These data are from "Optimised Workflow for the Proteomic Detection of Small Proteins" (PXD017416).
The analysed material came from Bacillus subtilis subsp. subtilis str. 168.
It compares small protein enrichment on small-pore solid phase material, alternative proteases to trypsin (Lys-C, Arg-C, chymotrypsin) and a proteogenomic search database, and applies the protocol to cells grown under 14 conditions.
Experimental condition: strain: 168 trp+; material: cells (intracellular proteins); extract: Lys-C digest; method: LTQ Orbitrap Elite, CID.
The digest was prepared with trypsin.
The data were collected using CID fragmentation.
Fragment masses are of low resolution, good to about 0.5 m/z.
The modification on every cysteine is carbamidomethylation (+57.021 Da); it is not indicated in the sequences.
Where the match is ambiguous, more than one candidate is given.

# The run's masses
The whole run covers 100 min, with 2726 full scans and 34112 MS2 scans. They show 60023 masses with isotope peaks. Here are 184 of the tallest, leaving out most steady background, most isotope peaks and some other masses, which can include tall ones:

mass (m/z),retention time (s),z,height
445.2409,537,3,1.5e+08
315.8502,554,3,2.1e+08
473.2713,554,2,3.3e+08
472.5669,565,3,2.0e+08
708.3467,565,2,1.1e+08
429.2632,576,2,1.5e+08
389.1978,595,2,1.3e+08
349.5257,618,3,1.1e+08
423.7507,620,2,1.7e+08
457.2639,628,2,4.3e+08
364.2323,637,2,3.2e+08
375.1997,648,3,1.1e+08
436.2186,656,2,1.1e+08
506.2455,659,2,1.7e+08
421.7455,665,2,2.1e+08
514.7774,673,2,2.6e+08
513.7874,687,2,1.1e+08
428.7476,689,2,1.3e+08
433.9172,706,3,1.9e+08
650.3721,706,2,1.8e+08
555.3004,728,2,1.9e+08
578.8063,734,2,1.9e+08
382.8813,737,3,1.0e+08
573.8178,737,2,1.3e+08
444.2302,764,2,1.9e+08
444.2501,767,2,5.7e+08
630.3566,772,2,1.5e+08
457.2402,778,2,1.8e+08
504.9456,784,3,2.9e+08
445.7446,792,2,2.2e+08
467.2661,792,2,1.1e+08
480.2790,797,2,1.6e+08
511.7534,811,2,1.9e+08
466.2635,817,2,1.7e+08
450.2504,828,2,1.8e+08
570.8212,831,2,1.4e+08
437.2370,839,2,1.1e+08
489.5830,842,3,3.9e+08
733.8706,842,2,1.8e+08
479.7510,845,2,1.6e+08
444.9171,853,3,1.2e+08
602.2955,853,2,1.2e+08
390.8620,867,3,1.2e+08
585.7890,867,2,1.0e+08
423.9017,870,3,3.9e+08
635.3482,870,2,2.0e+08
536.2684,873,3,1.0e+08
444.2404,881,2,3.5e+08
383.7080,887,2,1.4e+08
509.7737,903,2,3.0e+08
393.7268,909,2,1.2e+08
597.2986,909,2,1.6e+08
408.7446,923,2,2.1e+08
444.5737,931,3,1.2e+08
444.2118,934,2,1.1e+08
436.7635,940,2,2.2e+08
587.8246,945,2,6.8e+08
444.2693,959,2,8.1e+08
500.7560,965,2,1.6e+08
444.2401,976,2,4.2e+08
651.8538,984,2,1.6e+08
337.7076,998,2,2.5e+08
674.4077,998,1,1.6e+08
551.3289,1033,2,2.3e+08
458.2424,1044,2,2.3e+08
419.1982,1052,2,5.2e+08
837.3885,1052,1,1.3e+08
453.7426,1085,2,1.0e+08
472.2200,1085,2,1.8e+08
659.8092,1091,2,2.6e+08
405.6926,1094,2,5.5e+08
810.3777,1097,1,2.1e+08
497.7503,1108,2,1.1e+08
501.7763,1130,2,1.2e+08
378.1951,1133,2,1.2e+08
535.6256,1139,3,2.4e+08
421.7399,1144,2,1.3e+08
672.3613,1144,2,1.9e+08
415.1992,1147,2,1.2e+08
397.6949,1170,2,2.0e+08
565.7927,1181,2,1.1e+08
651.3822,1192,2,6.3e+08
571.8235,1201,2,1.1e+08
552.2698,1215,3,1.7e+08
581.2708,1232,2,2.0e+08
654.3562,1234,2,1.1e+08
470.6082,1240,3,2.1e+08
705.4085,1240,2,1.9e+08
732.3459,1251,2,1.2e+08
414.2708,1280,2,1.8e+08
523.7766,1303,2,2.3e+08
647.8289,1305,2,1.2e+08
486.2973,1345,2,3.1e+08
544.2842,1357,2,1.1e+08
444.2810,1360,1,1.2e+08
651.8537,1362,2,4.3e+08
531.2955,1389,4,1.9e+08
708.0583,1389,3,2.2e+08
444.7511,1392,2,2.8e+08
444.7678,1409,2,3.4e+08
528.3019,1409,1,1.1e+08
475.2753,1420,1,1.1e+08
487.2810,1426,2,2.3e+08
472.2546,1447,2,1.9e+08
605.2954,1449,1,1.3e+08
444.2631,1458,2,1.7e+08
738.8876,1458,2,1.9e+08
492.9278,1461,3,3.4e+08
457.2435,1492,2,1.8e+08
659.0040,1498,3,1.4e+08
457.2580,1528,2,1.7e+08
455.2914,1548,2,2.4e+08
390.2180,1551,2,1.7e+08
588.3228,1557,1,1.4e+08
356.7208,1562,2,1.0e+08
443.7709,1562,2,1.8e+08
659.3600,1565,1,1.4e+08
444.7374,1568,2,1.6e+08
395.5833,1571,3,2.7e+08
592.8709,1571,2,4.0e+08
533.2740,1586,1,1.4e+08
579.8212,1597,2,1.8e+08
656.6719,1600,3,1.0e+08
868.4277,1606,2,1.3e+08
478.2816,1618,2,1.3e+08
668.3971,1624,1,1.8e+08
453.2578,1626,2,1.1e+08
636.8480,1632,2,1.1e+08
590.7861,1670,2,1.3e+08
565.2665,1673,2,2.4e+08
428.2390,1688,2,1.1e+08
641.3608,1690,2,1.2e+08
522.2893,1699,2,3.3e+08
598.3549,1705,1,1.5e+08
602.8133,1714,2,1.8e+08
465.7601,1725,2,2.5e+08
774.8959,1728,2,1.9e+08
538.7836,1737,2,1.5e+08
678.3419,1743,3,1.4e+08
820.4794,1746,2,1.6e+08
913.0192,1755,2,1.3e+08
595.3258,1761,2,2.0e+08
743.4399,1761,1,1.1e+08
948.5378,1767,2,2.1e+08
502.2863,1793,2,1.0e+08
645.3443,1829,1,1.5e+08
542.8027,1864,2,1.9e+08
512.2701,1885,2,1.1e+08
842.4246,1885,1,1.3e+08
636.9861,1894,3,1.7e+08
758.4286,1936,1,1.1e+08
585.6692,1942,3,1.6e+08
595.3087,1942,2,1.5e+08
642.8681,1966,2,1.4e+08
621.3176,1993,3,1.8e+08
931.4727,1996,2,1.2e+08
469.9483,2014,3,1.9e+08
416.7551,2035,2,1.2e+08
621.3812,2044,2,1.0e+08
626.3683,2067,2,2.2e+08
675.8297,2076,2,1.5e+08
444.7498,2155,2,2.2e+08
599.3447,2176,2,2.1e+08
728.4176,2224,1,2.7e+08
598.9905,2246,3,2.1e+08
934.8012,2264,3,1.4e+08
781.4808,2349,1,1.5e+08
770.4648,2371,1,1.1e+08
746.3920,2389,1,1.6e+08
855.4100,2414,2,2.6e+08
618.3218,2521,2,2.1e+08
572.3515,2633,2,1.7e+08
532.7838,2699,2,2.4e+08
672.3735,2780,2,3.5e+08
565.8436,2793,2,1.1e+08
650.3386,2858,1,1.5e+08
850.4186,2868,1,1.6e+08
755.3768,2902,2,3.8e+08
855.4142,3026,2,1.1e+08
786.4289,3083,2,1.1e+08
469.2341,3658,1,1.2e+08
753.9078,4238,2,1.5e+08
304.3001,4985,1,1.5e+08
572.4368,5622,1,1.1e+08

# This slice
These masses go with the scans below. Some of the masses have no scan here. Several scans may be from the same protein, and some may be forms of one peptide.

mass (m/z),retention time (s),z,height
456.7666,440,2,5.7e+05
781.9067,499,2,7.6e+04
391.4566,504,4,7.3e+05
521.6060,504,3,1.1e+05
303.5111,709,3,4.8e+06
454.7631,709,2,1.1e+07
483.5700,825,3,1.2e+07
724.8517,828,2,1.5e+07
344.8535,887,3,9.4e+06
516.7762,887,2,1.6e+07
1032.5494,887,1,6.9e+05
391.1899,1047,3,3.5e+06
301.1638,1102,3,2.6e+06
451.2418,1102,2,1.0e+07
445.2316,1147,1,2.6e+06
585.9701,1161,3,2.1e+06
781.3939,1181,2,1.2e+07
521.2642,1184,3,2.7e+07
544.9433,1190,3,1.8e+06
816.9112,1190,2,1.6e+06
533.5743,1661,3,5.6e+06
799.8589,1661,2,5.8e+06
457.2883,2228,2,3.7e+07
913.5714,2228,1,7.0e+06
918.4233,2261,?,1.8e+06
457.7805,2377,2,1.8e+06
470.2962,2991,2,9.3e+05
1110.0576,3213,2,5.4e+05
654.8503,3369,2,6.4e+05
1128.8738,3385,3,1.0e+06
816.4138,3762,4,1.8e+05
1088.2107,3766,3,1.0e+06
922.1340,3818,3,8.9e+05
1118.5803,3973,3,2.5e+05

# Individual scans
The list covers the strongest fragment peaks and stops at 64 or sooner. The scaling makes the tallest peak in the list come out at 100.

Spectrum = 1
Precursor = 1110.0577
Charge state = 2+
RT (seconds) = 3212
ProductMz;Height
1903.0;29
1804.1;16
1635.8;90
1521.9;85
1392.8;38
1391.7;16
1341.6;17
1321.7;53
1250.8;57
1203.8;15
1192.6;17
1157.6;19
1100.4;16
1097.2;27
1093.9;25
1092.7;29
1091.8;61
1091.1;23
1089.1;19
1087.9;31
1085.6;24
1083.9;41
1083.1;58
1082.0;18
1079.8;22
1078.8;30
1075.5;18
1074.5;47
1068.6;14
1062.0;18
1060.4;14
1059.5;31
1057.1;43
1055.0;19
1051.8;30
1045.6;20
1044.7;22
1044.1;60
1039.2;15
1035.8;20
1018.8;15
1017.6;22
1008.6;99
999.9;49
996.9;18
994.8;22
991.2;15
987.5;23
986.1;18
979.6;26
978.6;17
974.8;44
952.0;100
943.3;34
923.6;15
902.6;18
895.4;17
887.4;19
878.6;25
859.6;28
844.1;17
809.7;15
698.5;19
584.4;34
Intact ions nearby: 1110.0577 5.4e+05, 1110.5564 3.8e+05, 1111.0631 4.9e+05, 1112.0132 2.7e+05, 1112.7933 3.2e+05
Proposed sequence: NQLSRFLDFEAAENPAVIAN (confident, 99%)
Assigned peaks: 952.0 -> b17²⁺; 1008.6 -> b18²⁺; 1635.8 -> b14; 1521.9 -> b13; 1044.1 -> b19²⁺ or y19-H2O²⁺; 1250.8 -> b10; 1321.7 -> b11; 974.8 -> b8; 1392.8 -> b12; 584.4 -> y6; 1903.0 -> b17; 859.6 -> b7; 698.5 -> y7; 902.6 -> b16²⁺; 1804.1 -> b16

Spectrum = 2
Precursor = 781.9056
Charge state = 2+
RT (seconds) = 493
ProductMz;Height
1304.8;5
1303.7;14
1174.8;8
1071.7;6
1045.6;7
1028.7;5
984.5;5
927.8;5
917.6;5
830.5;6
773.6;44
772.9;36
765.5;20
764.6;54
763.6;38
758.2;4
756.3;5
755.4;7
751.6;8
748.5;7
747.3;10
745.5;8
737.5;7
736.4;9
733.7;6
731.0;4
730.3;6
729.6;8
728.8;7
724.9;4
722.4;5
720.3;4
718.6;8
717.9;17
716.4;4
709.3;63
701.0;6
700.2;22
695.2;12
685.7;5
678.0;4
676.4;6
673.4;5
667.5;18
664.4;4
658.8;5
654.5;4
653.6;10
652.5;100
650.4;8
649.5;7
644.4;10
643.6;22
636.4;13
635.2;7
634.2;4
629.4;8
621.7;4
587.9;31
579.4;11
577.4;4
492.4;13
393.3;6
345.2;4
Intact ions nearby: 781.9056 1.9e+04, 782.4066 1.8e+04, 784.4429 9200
Proposed sequence: RVHVSGHGSQEELK (confident, 99%)
Assigned peaks: 652.5 -> b12²⁺; 709.3 -> b13²⁺; 772.9 -> precursor-H2O²⁺; 587.9 -> b11²⁺; 1303.7 -> b12; 636.4 -> b6; 492.4 -> b4; 695.2 -> y13-H2O²⁺; 579.4 -> b5; 745.5 -> a7; 1174.8 -> b11; 629.4 -> y5-NH3; 755.4 -> b7-H2O; 1045.6 -> b10; 1071.7 -> y10; 393.3 -> b3; 830.5 -> b8; 1304.8 -> b12+i; 917.6 -> b9; 984.5 -> y9; 1028.7 -> b10-NH3; 756.3 -> b7-H2O+i; 716.4 -> y6-NH3

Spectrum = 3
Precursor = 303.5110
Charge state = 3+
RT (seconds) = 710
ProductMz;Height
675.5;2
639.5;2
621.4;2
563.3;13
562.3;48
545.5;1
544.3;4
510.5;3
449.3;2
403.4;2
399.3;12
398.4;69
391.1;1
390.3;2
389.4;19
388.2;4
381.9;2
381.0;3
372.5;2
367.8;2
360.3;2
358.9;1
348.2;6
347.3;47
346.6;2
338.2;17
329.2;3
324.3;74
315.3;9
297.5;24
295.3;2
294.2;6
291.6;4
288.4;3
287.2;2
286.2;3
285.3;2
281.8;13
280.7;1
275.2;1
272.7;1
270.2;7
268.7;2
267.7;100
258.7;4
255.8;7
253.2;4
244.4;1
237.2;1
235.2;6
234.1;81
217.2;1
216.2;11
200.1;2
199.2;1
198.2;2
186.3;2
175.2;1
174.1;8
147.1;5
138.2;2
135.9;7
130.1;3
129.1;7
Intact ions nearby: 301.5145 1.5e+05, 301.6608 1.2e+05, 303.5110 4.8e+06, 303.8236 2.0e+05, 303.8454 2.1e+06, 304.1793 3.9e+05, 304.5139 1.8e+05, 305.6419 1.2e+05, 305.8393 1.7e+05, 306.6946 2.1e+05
Proposed sequence: IREYISK (confident, 99%)
Assigned peaks: 234.1 -> y2; 398.4 -> y6²⁺; 562.3 -> b4; 347.3 -> y3; 297.5 -> precursor-H2O³⁺; 389.4 -> y6-H2O²⁺; 338.2 -> b5²⁺; 281.8 -> b4²⁺; 563.3 -> b4+i; 216.2 -> y2-H2O; 174.1 -> y3²⁺; 129.1 -> y1-H2O; 255.8 -> y4²⁺; 270.2 -> b2; 147.1 -> y1; 253.2 -> b2-NH3; 200.1 -> b3²⁺; 621.4 -> y5-H2O

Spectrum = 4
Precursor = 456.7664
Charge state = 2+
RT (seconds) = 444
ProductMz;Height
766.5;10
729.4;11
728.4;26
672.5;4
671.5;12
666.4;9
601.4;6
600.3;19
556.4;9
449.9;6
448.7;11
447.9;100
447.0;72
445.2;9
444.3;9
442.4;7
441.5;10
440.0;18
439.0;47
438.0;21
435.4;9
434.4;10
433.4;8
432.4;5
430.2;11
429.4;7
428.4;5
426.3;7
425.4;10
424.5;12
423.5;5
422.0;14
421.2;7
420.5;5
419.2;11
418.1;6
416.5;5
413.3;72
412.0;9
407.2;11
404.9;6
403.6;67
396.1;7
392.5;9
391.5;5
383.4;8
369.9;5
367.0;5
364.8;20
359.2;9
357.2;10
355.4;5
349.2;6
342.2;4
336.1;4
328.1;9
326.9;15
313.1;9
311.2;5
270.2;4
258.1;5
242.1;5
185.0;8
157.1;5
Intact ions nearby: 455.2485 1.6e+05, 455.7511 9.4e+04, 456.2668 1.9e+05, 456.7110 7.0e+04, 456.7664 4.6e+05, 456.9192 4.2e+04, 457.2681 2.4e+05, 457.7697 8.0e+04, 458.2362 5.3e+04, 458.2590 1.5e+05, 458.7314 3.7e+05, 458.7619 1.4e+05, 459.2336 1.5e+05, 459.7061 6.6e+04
Proposed sequence: SPGASRPLK (confident, 99%)
Assigned peaks: 447.9 -> precursor-H2O²⁺; 413.3 -> y8²⁺; 728.4 -> y7; 364.8 -> y7²⁺; 600.3 -> y5; 671.5 -> y6; 729.4 -> y7+i; 357.2 -> y3; 766.5 -> b8; 313.1 -> b4; 556.4 -> b6; 185.0 -> b2; 601.4 -> y5+i; 157.1 -> a2; 672.5 -> y6+i

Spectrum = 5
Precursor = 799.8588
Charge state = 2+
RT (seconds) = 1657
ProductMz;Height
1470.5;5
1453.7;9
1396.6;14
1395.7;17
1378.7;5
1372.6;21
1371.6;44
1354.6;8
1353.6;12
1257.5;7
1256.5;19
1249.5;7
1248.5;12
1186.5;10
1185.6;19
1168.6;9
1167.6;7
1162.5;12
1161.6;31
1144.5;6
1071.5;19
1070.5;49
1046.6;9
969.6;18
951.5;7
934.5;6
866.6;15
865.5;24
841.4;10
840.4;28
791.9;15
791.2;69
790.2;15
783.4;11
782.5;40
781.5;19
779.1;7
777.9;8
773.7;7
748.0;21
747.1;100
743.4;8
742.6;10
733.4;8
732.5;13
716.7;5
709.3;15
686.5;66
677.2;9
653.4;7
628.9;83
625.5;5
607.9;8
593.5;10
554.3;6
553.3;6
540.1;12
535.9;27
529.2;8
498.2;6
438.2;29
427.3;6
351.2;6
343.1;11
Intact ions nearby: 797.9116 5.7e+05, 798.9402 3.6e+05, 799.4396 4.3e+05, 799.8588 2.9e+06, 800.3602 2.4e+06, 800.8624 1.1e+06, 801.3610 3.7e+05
Proposed sequence: NIDADTEMRDSFGK (confident, 99%)
Assigned peaks: 628.9 -> y11²⁺; 791.2 -> precursor-H2O²⁺; 686.5 -> y12²⁺; 1070.5 -> y9; 1371.6 -> y12; 1161.6 -> b10; 438.2 -> y4; 840.4 -> y7; 535.9 -> y9²⁺; 1372.6 -> y12+i; 1071.5 -> y9+i; 1185.6 -> y10; 1256.5 -> y11; 969.6 -> y8; 1395.7 -> b12; 709.3 -> y6; 1396.6 -> b12+i; 1353.6 -> y12-H2O; 1162.5 -> b10+i; 1248.5 -> b11; 343.1 -> b3; 1186.5 -> y10+i; 593.5 -> y10²⁺; 841.4 -> y7+i; 1168.6 -> y10-NH3; 1046.6 -> b9; 529.2 -> b5; 1249.5 -> b11+i; 1257.5 -> y11+i; 1167.6 -> y10-H2O; 951.5 -> y8-H2O; 553.3 -> y5; 1144.5 -> b10-NH3; 351.2 -> y3; 1378.7 -> b12-NH3

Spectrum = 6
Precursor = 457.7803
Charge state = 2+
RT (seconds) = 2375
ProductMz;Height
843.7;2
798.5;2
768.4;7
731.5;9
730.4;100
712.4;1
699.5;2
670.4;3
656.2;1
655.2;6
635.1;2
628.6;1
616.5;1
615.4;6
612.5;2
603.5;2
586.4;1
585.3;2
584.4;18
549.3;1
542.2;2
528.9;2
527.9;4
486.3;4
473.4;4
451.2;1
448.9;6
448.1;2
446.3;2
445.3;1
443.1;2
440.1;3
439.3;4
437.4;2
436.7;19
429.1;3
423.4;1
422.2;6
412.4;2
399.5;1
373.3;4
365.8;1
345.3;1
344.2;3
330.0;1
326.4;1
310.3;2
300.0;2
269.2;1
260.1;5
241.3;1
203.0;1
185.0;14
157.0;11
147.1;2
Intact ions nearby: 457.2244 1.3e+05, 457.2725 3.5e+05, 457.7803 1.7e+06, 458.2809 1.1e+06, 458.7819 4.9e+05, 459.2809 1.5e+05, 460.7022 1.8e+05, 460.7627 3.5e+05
Proposed sequence: ALDQ[+0.9840]LILK (confident, 99%)
Assigned peaks: 730.4 -> y6; 185.0 -> b2; 157.0 -> a2; 731.5 -> y6+i; 768.4 -> b7; 655.2 -> b6; 422.2 -> y7²⁺; 615.4 -> y5; 448.9 -> precursor-H2O²⁺; 260.1 -> y2; 373.3 -> y3; 486.3 -> y4; 429.1 -> b4; 300.0 -> b3; 656.2 -> b6+i; 616.5 -> y5+i

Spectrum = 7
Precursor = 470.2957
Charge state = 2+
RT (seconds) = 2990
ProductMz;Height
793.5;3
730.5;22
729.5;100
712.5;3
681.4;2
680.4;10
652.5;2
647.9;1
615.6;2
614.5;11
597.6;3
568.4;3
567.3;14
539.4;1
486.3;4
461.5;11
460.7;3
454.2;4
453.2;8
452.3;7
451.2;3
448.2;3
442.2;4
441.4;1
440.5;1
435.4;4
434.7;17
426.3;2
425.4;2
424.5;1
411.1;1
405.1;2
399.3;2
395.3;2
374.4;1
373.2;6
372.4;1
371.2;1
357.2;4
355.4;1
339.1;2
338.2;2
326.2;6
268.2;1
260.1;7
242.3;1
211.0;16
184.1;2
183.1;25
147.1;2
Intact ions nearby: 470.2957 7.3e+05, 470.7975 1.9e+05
Relative to scan 6, this peptide measures about 25.03 Da heavier. Recurring here: that scan's y2, y3 and y4. Shifted by that mass: that scan's b4 to 454.2, b6 to 680.4, b7 to 793.5.
Proposed sequence: [+26.0157]-ALDQLILK (leaning, 80%)
Assigned peaks: 729.5 -> y6; 183.1 -> a2; 730.5 -> y6+i; 211.0 -> b2; 567.3 -> b5; 461.5 -> precursor-H2O²⁺; 614.5 -> y5; 680.4 -> b6; 260.1 -> y2; 373.2 -> y3; 326.2 -> b3; 486.3 -> y4; 454.2 -> b4; 568.4 -> b5+i; 793.5 -> b7; 681.4 -> b6+i; 615.6 -> y5+i; 374.4 -> y3+i

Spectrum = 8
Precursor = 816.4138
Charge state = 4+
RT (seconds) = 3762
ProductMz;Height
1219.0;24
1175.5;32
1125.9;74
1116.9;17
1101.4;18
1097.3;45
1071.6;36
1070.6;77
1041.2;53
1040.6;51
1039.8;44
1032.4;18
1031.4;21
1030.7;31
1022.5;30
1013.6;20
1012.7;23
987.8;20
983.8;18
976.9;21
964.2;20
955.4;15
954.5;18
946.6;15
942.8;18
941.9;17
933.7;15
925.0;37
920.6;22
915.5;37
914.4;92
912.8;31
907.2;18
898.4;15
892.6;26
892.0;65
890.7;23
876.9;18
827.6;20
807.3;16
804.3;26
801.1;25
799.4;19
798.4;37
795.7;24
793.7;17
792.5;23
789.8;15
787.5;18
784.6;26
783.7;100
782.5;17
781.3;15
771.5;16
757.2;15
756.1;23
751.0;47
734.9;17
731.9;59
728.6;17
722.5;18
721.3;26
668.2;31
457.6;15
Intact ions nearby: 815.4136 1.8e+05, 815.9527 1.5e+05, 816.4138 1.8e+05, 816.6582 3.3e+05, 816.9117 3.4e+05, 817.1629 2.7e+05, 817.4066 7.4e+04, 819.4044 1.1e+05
Proposed sequence: VVEAEAEVPLAMAEALREGNIGVMDYMNIK (fairly confident, 90%)
Assigned peaks: 783.7 -> y6; 914.4 -> y7; 1070.6 -> y9; 1125.9 -> b22²⁺; 1040.6 -> b20²⁺; 1097.3 -> b21²⁺; 915.5 -> y7+i; 1071.6 -> y9+i; 1175.5 -> b23²⁺; 668.2 -> y5; 912.8 -> y16²⁺ or y25³⁺; 1022.5 -> y28³⁺; 784.6 -> y6+i; 1219.0 -> y22²⁺; 890.7 -> b17²⁺; 1012.7 -> y18²⁺; 756.1 -> b15²⁺; 976.9 -> y17²⁺; 827.6 -> b8; 983.8 -> b19²⁺; 728.6 -> b7; 1116.9 -> b22-H2O²⁺

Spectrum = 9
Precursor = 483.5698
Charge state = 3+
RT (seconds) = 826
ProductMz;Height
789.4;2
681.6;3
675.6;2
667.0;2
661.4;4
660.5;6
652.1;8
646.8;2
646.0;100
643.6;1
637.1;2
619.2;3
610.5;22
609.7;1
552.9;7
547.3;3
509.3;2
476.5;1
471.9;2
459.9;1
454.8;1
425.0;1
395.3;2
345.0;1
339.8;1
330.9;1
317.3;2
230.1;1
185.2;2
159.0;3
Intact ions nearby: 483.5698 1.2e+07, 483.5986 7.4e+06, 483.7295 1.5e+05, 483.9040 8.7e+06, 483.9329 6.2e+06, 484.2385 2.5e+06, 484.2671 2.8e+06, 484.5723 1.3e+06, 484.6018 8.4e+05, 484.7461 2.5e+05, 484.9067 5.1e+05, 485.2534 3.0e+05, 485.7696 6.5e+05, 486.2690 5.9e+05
Proposed sequence: SAADSVETARENAK (confident, 99%)
Assigned peaks: 646.0 -> y12²⁺; 610.5 -> y11²⁺; 652.1 -> b13²⁺; 552.9 -> y10²⁺; 681.6 -> y13²⁺; 159.0 -> b2; 395.3 -> y7²⁺

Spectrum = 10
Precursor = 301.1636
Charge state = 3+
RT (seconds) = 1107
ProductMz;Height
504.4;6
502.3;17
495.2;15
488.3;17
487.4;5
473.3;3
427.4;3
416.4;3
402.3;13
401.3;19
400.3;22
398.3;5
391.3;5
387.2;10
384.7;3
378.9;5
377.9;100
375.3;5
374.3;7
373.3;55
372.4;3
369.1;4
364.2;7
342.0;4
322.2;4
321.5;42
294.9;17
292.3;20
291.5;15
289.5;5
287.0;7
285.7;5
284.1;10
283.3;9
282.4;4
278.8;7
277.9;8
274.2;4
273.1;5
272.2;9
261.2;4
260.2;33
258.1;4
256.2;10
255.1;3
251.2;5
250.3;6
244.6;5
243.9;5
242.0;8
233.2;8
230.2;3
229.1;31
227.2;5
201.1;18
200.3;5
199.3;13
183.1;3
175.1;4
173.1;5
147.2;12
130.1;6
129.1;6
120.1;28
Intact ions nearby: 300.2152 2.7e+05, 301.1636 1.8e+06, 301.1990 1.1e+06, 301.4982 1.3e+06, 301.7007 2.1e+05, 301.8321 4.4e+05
Proposed sequence: FLHEDLK (confident, 98%)
Assigned peaks: 377.9 -> y6²⁺; 321.5 -> y5²⁺ or b5²⁺; 260.2 -> y2; 120.1 -> imm. F; 147.2 -> y1; 504.4 -> y4; 398.3 -> b3

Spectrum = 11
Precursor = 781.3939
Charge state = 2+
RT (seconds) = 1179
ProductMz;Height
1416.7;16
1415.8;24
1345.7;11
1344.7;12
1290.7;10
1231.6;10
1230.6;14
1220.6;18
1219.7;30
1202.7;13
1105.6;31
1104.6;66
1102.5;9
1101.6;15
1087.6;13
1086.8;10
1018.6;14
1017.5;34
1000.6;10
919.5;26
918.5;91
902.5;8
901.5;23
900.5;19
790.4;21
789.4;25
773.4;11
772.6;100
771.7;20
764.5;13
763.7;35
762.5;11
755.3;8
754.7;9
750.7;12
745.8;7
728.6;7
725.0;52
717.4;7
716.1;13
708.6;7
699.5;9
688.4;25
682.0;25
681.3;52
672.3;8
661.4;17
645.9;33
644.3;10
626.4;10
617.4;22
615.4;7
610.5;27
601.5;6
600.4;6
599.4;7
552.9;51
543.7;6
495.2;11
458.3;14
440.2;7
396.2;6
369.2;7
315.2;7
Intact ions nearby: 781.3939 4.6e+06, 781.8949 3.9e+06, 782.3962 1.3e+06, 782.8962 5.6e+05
Compared with scan 9, the neutral mass is about 113.09 Da heavier. Recurring here: scan 9's y10²⁺, y11²⁺, y12²⁺ and y13²⁺.
Proposed sequence: LSAADSVETARENAK (confident, 99%)
Assigned peaks: 772.6 -> precursor-H2O²⁺; 918.5 -> y8; 1104.6 -> y10; 681.3 -> y13²⁺; 725.0 -> y14²⁺; 552.9 -> y10²⁺; 1017.5 -> y9; 645.9 -> y12²⁺; 1105.6 -> y10+i; 1219.7 -> y11; 610.5 -> y11²⁺; 919.5 -> y8+i; 789.4 -> y7; 688.4 -> y6; 1415.8 -> b14; 901.5 -> y8-NH3; 617.4 -> y5; 900.5 -> y8-H2O; 1220.6 -> y11+i; 1416.7 -> b14+i; 1101.6 -> b11; 458.3 -> b5; 1230.6 -> b12; 1018.6 -> y9+i; 1087.6 -> y10-NH3; 1202.7 -> a12 or y11-NH3; 1344.7 -> b13; 1345.7 -> b13+i; 626.4 -> b7-H2O; 1290.7 -> y12; 644.3 -> b7; 1000.6 -> y9-NH3; 1231.6 -> b12+i; 1102.5 -> b11+i; 902.5 -> y8-NH3+i; 755.3 -> b8-H2O; 672.3 -> y13-H2O²⁺; 599.4 -> y5-H2O; 440.2 -> b5-H2O; 543.7 -> y10-H2O²⁺

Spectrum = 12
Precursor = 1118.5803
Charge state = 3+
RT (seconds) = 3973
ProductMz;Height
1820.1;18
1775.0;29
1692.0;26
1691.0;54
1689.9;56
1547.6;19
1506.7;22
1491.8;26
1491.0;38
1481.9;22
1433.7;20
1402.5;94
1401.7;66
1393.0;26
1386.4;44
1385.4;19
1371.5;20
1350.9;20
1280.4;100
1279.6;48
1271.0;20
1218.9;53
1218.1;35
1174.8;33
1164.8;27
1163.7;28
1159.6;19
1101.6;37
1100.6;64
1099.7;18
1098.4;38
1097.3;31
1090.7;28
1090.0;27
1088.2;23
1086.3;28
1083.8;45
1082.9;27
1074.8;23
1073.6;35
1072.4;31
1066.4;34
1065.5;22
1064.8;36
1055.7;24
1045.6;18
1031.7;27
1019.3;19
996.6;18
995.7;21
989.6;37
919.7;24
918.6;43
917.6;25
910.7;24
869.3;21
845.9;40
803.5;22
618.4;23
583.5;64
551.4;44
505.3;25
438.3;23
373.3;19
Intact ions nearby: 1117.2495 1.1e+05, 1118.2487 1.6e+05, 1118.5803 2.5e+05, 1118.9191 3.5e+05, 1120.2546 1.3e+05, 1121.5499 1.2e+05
Proposed sequence: AGIPVIPGSDGPAETLEAVEQFGQAN[+0.9840]GYPIIIK isolated at M+1 (fairly confident, 85%) / AGIPVIPGSDGPAETLEAVEQ[+0.9840]FGQAN[+0.9840]GYPIIIK (doubtful, 5%)
Either deamidation, or the instrument picked a heavier isotope.
Assigned peaks (top candidate): 1401.7 -> y27²⁺; 1100.6 -> y10-NH3; 583.5 -> y5; 551.4 -> b6; 918.6 -> y8; 1491.0 -> b30²⁺; 1101.6 -> y10-NH3+i; 989.6 -> y9; 1218.1 -> b25²⁺; 1174.8 -> y11; 1775.0 -> b19; 1090.0 -> b22²⁺; 919.7 -> y8+i; 438.3 -> b5; 1481.9 -> b30-H2O²⁺; 803.5 -> y7; 373.3 -> y3; 1547.6 -> b31²⁺ or y30-H2O²⁺; 1099.7 -> y10-H2O

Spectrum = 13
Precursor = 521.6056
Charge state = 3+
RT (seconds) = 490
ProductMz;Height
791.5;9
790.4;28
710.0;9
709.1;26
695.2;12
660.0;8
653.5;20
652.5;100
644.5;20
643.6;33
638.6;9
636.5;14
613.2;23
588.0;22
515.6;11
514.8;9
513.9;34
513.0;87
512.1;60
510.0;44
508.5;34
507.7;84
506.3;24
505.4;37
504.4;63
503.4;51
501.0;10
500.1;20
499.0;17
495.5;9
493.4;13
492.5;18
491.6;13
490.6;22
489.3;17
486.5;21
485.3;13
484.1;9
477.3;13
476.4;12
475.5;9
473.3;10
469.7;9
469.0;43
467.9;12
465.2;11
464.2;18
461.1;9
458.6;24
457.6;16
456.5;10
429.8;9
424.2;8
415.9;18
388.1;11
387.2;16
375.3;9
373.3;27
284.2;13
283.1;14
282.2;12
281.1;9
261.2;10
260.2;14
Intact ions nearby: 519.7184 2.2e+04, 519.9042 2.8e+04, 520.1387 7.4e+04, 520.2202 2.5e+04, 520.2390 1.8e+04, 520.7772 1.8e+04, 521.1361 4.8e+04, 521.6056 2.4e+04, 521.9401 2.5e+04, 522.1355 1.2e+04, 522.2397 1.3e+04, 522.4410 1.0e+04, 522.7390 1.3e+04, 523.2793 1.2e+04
Same neutral mass as scan 2, in a different charge state and at about the same time. The peaks in common include that scan's b6, b11²⁺, b12²⁺ and b13²⁺.
Proposed sequence: RVHVSGHGSQEELK (confident, 98%)
Assigned peaks: 652.5 -> b12²⁺; 790.4 -> y7; 709.1 -> b13²⁺; 588.0 -> b11²⁺; 415.9 -> b8²⁺; 260.2 -> y2; 636.5 -> b6; 791.5 -> y7+i

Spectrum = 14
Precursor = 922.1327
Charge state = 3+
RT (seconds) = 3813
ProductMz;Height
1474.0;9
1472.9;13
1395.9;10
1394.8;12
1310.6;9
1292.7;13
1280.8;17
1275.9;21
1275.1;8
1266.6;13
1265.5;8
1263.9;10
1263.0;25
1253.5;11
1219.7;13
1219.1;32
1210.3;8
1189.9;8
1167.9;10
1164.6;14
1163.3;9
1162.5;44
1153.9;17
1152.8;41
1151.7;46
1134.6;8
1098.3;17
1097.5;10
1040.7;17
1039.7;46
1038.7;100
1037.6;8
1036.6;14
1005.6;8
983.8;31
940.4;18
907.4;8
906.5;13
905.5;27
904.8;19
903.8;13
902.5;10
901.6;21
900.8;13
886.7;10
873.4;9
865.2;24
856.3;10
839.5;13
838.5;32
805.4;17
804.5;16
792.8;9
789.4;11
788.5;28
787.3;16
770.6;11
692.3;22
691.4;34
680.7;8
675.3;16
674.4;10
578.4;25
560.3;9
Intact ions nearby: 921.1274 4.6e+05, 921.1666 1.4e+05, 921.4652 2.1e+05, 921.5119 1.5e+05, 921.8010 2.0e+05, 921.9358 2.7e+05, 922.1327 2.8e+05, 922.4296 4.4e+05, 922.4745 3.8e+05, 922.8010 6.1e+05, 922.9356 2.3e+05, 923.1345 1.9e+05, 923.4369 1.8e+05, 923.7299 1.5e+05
Proposed sequence: TNLLEDLSFRGLIQQMTDEEGLNK (confident, 99%)
Assigned peaks: 1038.7 -> b18²⁺; 1162.5 -> y20²⁺; 1219.1 -> y21²⁺; 983.8 -> y17²⁺; 788.5 -> y14²⁺; 905.5 -> y8; 865.2 -> b15²⁺; 940.4 -> y16²⁺; 804.5 -> y7; 1036.6 -> y9; 1164.6 -> y10; 1292.7 -> y11; 1472.9 -> b13; 906.5 -> y8+i; 1097.5 -> y19²⁺; 1167.9 -> b20²⁺; 560.3 -> y5; 1474.0 -> b13+i; 1275.1 -> y22²⁺; 680.7 -> b12²⁺; 1037.6 -> y9+i; 1189.9 -> b10

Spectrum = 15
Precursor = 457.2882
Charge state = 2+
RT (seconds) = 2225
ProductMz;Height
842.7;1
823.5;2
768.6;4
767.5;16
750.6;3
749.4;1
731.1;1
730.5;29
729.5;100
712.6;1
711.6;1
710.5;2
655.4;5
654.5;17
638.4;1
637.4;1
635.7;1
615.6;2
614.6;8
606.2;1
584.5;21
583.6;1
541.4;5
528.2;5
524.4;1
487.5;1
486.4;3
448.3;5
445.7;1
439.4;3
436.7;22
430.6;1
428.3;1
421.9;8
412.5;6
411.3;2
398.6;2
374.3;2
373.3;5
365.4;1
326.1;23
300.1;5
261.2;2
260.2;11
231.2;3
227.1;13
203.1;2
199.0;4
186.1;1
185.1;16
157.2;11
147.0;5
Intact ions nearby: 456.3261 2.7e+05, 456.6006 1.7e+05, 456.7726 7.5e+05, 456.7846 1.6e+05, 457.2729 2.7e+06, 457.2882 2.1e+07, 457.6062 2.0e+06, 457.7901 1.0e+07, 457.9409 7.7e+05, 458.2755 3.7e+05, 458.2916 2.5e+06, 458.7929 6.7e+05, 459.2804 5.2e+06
Relative to scan 6, this peptide measures about 0.98 Da lighter. The peaks in common include that scan's b2, b3, y2, y3, y4 and y7²⁺.
Proposed sequence: ALDQLILK (confident, 99%)
Assigned peaks: 729.5 -> y6; 730.5 -> y6+i; 654.5 -> b6; 185.1 -> b2; 767.5 -> b7; 157.2 -> a2; 260.2 -> y2; 421.9 -> y7²⁺; 614.6 -> y5; 448.3 -> precursor-H2O²⁺; 147.0 -> y1; 655.4 -> b6+i; 373.3 -> y3; 300.1 -> b3; 541.4 -> b5; 768.6 -> b7+i; 486.4 -> y4; 750.6 -> b7-NH3; 615.6 -> y5+i; 374.3 -> y3+i; 487.5 -> y4+i

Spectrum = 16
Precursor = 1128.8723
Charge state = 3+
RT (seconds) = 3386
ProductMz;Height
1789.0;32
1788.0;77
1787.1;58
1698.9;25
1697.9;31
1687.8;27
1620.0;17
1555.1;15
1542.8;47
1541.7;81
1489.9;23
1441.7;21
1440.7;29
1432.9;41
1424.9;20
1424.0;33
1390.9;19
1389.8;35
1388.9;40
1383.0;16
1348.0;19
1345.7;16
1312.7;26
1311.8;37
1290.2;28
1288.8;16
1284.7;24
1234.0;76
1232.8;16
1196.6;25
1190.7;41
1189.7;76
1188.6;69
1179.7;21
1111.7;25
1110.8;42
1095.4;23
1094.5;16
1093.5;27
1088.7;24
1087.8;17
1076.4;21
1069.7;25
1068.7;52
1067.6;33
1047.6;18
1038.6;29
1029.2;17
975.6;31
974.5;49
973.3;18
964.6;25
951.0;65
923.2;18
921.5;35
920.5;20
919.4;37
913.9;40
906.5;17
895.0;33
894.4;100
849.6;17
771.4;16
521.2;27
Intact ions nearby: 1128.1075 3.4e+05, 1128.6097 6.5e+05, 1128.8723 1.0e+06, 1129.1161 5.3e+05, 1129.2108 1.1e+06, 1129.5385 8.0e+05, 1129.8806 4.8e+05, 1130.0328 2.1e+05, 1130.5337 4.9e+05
Proposed sequence: KEIFEGNTPLSENDIGVTEDQFDDAVNFLK (confident, 99%)
Assigned peaks: 1541.7 -> y13; 1234.0 -> y22²⁺; 1068.7 -> y9; 1542.8 -> y13+i; 1432.9 -> b26²⁺; 919.4 -> b8; 1311.8 -> y11; 921.5 -> y8; 1424.0 -> b26-H2O²⁺; 1697.9 -> y15; 1440.7 -> y12; 1290.2 -> b23²⁺; 1687.8 -> b15; 521.2 -> y4; 1312.7 -> y11+i; 1069.7 -> y9+i; 1196.6 -> y10; 1698.9 -> y15+i; 1095.4 -> b20²⁺; 1489.9 -> b27²⁺; 1441.7 -> y12+i; 1179.7 -> y10-NH3; 920.5 -> b8+i; 1348.0 -> b24²⁺; 973.3 -> b18²⁺; 849.6 -> y15²⁺; 1620.0 -> b29²⁺ or y29-H2O²⁺; 1383.0 -> b25²⁺; 1232.8 -> b22²⁺; 1345.7 -> b12; 771.4 -> y13²⁺

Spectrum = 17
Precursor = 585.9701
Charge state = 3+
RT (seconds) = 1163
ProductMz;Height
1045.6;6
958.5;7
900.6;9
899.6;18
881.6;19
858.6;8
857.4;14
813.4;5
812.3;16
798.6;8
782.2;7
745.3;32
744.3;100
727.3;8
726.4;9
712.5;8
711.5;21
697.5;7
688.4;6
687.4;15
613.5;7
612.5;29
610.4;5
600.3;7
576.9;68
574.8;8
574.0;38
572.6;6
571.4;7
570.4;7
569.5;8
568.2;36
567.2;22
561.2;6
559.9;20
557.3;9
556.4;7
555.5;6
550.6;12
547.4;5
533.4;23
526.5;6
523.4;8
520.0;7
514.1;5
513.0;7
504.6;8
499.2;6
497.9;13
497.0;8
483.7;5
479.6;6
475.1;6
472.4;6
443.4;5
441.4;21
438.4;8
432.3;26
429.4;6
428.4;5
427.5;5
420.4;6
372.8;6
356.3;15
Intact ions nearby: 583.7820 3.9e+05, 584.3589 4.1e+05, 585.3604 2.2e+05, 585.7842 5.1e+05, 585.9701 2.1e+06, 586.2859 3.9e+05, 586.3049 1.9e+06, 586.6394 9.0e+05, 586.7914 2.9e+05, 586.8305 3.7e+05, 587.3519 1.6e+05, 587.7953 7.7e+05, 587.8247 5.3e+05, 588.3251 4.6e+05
Proposed sequence: RVGEGIVSTIGSSDNHK (confident, 99%)
Assigned peaks: 744.3 -> y7; 745.3 -> y7+i; 612.5 -> b6; 441.4 -> b9-H2O²⁺; 711.5 -> b7; 881.6 -> b9-H2O; 899.6 -> b9; 687.4 -> y6; 356.3 -> b7²⁺; 857.4 -> y8; 497.9 -> b10-H2O²⁺; 726.4 -> y7-H2O; 900.6 -> b9+i; 712.5 -> b7+i; 858.6 -> y8+i; 523.4 -> y10²⁺; 798.6 -> b8; 600.3 -> y5; 958.5 -> y9; 613.5 -> b6+i; 688.4 -> y6+i; 429.4 -> y8²⁺; 499.2 -> b5; 1045.6 -> y10

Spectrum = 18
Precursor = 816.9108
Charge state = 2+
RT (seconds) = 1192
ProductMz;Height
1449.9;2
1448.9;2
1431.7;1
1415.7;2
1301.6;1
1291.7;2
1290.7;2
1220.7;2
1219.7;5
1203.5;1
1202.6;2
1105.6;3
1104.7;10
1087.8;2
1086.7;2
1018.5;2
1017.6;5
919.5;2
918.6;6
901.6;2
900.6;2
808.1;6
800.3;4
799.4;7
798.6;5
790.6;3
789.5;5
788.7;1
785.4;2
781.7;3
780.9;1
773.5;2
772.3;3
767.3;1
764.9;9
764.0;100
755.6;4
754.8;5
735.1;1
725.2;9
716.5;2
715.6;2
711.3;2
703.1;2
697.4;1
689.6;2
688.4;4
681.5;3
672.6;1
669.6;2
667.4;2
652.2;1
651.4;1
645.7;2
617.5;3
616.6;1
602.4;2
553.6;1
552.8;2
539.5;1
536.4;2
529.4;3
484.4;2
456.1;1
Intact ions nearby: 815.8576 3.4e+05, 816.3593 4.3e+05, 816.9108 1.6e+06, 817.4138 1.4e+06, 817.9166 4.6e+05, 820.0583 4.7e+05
Compared with scan 11, this peptide measures about 71.03 Da heavier. Recurring here: that scan's y7, y8, y9, y10, y10²⁺, y11, y13²⁺ and y14²⁺. Shifted by that mass: that scan's b5 to 529.4 (b6 here), b13 to 1415.7 (b14 here).
Proposed sequence: ALSAADSVETARENAK (confident, 99%)
Assigned peaks: 1104.7 -> y10; 725.2 -> y14²⁺; 918.6 -> y8; 808.1 -> precursor-H2O²⁺; 789.5 -> y7; 1219.7 -> y11; 1017.6 -> y9; 688.4 -> y6; 617.5 -> y5; 1105.6 -> y10+i; 681.5 -> y13²⁺; 790.6 -> y7+i; 529.4 -> b6; 781.7 -> y15²⁺; 689.6 -> y6+i; 1448.9 -> y14; 901.6 -> y8-NH3; 919.5 -> y8+i; 1220.7 -> y11+i; 552.8 -> y10²⁺; 900.6 -> y8-H2O; 1449.9 -> y14+i; 1018.5 -> y9+i; 1415.7 -> b14

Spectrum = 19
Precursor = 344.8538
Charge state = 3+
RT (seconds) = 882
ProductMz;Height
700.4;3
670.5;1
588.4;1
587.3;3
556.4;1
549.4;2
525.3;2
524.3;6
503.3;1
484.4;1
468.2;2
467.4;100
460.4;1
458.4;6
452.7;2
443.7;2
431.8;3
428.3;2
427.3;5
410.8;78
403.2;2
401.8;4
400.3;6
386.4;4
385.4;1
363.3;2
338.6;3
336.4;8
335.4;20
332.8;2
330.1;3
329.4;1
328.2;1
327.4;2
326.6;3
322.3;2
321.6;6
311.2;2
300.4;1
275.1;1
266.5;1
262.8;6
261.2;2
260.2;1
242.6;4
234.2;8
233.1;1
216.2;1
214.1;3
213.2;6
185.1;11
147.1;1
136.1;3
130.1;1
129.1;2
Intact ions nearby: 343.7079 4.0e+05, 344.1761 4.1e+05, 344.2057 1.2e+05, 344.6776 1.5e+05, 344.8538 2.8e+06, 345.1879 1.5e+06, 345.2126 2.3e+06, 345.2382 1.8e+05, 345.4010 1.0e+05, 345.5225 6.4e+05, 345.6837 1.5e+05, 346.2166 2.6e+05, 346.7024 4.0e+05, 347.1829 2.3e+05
Proposed sequence: VIRDWESK (confident, 99%)
Assigned peaks: 467.4 -> y7²⁺; 410.8 -> y6²⁺; 335.4 -> b5²⁺; 185.1 -> a2 or b3²⁺; 234.2 -> y2; 400.3 -> b6²⁺; 213.2 -> b2; 242.6 -> b4²⁺; 332.8 -> y5²⁺; 363.3 -> y3; 129.1 -> y1-H2O

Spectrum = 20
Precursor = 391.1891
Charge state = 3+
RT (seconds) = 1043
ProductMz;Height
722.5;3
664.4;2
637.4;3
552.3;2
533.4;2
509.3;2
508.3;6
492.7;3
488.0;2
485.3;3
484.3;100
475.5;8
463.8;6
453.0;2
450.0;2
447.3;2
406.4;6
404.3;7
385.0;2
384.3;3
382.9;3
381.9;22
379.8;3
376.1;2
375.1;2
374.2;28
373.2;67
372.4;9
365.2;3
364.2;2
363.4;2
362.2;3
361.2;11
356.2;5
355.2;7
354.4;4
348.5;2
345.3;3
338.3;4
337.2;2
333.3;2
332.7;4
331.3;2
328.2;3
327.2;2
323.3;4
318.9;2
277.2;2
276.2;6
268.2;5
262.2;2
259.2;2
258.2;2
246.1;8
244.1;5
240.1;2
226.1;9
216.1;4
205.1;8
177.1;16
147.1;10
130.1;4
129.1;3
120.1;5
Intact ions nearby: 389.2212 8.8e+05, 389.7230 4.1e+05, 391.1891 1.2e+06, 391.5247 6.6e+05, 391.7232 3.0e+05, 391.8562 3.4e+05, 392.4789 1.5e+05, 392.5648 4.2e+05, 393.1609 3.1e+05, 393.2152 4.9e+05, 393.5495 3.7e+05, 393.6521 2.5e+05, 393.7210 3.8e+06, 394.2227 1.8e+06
Proposed sequence: unidentified

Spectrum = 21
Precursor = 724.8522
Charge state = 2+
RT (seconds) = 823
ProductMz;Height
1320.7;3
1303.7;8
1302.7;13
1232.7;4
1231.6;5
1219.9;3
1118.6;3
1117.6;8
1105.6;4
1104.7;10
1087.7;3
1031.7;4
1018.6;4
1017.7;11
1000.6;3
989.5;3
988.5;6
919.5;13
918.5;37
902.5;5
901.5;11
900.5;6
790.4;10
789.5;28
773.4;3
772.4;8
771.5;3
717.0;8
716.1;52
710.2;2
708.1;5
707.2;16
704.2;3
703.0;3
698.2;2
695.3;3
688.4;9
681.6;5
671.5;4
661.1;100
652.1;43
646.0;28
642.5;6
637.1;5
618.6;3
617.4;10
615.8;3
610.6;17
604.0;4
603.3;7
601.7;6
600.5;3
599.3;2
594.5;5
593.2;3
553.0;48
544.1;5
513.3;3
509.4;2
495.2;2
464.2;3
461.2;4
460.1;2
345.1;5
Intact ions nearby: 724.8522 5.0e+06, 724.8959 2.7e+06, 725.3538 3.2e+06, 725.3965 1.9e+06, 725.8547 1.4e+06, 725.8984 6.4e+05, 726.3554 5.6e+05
Same neutral mass as scan 9, at another charge and at about the same time. Recurring here: scan 9's b13²⁺, y10²⁺, y11²⁺, y12²⁺ and y13²⁺.
Proposed sequence: SAADSVETARENAK (confident, 99%)
Assigned peaks: 716.1 -> precursor-H2O²⁺; 553.0 -> y10²⁺; 652.1 -> b13²⁺; 918.5 -> y8; 646.0 -> y12²⁺; 789.5 -> y7; 610.6 -> y11²⁺; 1302.7 -> b13; 919.5 -> y8+i; 901.5 -> y8-NH3; 1017.7 -> y9; 617.4 -> y5; 790.4 -> y7+i; 1104.7 -> y10; 688.4 -> y6; 1303.7 -> b13+i; 1117.6 -> b11; 772.4 -> y7-NH3; 988.5 -> b10; 900.5 -> y8-H2O; 681.6 -> y13²⁺; 1231.6 -> b12; 902.5 -> y8-NH3+i; 345.1 -> b4; 1105.6 -> y10+i; 461.2 -> y4; 1018.6 -> y9+i; 1232.7 -> b12+i; 671.5 -> y6-NH3; 773.4 -> y7-NH3+i; 771.5 -> y7-H2O; 1118.6 -> b11+i; 1000.6 -> y9-NH3; 989.5 -> b10+i; 1087.7 -> y10-NH3; 513.3 -> b6-H2O; 599.3 -> y5-H2O; 509.4 -> y9²⁺

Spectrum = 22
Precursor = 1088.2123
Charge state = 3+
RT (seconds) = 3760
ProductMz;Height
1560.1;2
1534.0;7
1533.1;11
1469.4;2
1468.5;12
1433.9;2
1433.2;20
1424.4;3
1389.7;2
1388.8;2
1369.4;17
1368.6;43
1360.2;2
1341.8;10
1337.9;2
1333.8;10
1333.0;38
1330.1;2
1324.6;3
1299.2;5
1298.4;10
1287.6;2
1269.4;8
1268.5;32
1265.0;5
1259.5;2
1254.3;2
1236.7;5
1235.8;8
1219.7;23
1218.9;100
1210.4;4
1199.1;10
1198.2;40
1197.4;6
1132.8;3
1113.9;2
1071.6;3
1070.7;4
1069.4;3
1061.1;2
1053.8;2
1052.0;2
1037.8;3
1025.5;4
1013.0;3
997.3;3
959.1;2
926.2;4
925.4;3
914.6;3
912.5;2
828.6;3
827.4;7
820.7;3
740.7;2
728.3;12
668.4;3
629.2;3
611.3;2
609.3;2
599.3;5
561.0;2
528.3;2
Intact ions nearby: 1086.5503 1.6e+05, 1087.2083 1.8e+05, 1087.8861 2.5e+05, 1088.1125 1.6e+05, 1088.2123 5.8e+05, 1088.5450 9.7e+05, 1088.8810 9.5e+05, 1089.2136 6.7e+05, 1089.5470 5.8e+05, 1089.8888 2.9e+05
Same neutral mass as scan 8, in a different charge state and at about the same time. Recurring here: scan 8's b7, b8, y5, y7 and y22²⁺.
Proposed sequence: VVEAEAEVPLAMAEALREGNIGVMDYMNIK (fairly confident, 90%)
Assigned peaks: 1218.9 -> y22²⁺; 1368.6 -> y25²⁺; 1333.0 -> y24²⁺; 1268.5 -> y23²⁺; 1433.2 -> y26²⁺; 728.3 -> b7; 1468.5 -> y27²⁺; 1533.1 -> y28²⁺; 1298.4 -> b25²⁺; 827.4 -> b8; 599.3 -> b6; 914.6 -> y7; 668.4 -> y5; 528.3 -> b5

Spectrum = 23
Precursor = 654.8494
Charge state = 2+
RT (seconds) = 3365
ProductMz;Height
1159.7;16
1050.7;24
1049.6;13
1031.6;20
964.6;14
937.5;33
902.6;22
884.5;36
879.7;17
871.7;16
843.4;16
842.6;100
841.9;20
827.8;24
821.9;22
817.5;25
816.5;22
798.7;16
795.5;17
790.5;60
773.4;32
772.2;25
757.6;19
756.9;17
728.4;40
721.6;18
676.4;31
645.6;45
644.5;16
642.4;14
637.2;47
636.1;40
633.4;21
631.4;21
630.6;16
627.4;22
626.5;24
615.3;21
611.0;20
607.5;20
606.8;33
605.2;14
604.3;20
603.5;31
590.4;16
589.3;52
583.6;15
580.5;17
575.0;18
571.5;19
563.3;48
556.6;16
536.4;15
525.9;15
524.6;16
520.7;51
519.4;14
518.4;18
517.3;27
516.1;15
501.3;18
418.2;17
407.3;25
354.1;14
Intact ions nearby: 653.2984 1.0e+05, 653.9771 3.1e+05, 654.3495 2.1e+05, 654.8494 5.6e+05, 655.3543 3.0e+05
Proposed sequence: EELFNLRFQL (confident, 99%)
Assigned peaks: 790.5 -> y6; 589.3 -> b9²⁺; 563.3 -> y4; 645.6 -> precursor-H2O²⁺; 728.4 -> b6-H2O; 884.5 -> b7-H2O; 937.5 -> y7; 676.4 -> y5; 407.3 -> y3; 1050.7 -> y8; 902.6 -> b7; 633.4 -> b5; 615.3 -> b5-H2O; 1031.6 -> b8-H2O; 501.3 -> b4-H2O; 1159.7 -> b9-H2O; 1049.6 -> b8

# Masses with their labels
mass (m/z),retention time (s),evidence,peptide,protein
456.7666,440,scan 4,SPGASRPLK,purT
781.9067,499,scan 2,RVHVSGHGSQEELK,rnjB
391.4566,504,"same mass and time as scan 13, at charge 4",RVHVSGHGSQEELK,rnjB
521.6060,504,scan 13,RVHVSGHGSQEELK,rnjB
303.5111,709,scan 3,IREYISK,rpsC
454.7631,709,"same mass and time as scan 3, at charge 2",IREYISK,rpsC
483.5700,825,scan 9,SAADSVETARENAK,purT
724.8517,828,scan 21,SAADSVETARENAK,purT
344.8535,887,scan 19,VIRDWESK,rpsC
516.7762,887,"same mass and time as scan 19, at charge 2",VIRDWESK,rpsC
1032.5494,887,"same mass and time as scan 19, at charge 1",VIRDWESK,rpsC
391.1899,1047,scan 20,unassigned,-
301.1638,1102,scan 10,FLHEDLK,rpsC
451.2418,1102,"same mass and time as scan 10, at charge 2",FLHEDLK,rpsC
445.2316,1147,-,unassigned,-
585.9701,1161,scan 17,RVGEGIVSTIGSSDNHK,floA
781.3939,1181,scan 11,LSAADSVETARENAK,purT
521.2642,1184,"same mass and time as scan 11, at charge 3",LSAADSVETARENAK,purT
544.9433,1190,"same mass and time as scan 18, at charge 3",ALSAADSVETARENAK,purT
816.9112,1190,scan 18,ALSAADSVETARENAK,purT
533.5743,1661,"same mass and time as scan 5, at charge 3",NIDADTEMRDSFGK,floA
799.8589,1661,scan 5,NIDADTEMRDSFGK,floA
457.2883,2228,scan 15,ALDQLILK,purT
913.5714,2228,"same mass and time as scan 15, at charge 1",ALDQLILK,purT
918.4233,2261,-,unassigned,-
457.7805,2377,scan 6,ALDQ[+0.9840]LILK,purT
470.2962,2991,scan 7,[+26.0157]-ALDQLILK (uncertain),"purT, if the peptide is right"
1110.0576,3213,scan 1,NQLSRFLDFEAAENPAVIAN,tyrS1
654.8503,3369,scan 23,EELFNLRFQL,rpmC
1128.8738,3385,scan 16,KEIFEGNTPLSENDIGVTEDQFDDAVNFLK,yjcQ
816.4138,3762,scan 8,VVEAEAEVPLAMAEALREGNIGVMDYMNIK,floA
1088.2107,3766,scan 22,VVEAEAEVPLAMAEALREGNIGVMDYMNIK,floA
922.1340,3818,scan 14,TNLLEDLSFRGLIQQMTDEEGLNK,tyrS1
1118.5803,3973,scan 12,AGIPVIPGSDGPAETLEAVEQFGQAN[+0.9840]GYPIIIK isolated at M+1,pyc

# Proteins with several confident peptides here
- Scans 1 and 14: 2 peptides of Tyrosine--tRNA ligase 1 (tyrS1, P22326). These scans cover residues 2-25 and 104-123 of its 422 residues.
- Scans 3, 10 and 19: 3 peptides of Small ribosomal subunit protein uS3 (rpsC, P21465). These scans cover residues 14-21 and 31-44 of its 218 residues.
- Scans 4, 6, 9, 11, 15, 18 and 21: 5 peptides of Formate-dependent phosphoribosylglycinamide formyltransferase (purT, P39771). These scans cover residues 311-319, 360-375 and 377-384 of its 384 residues. Scan 7 may belong here too.
- Scans 5, 8, 17 and 22: 3 peptides of Flotillin-like protein FloA (floA, P54466). These scans cover residues 175-191 and 276-319 of its 331 residues.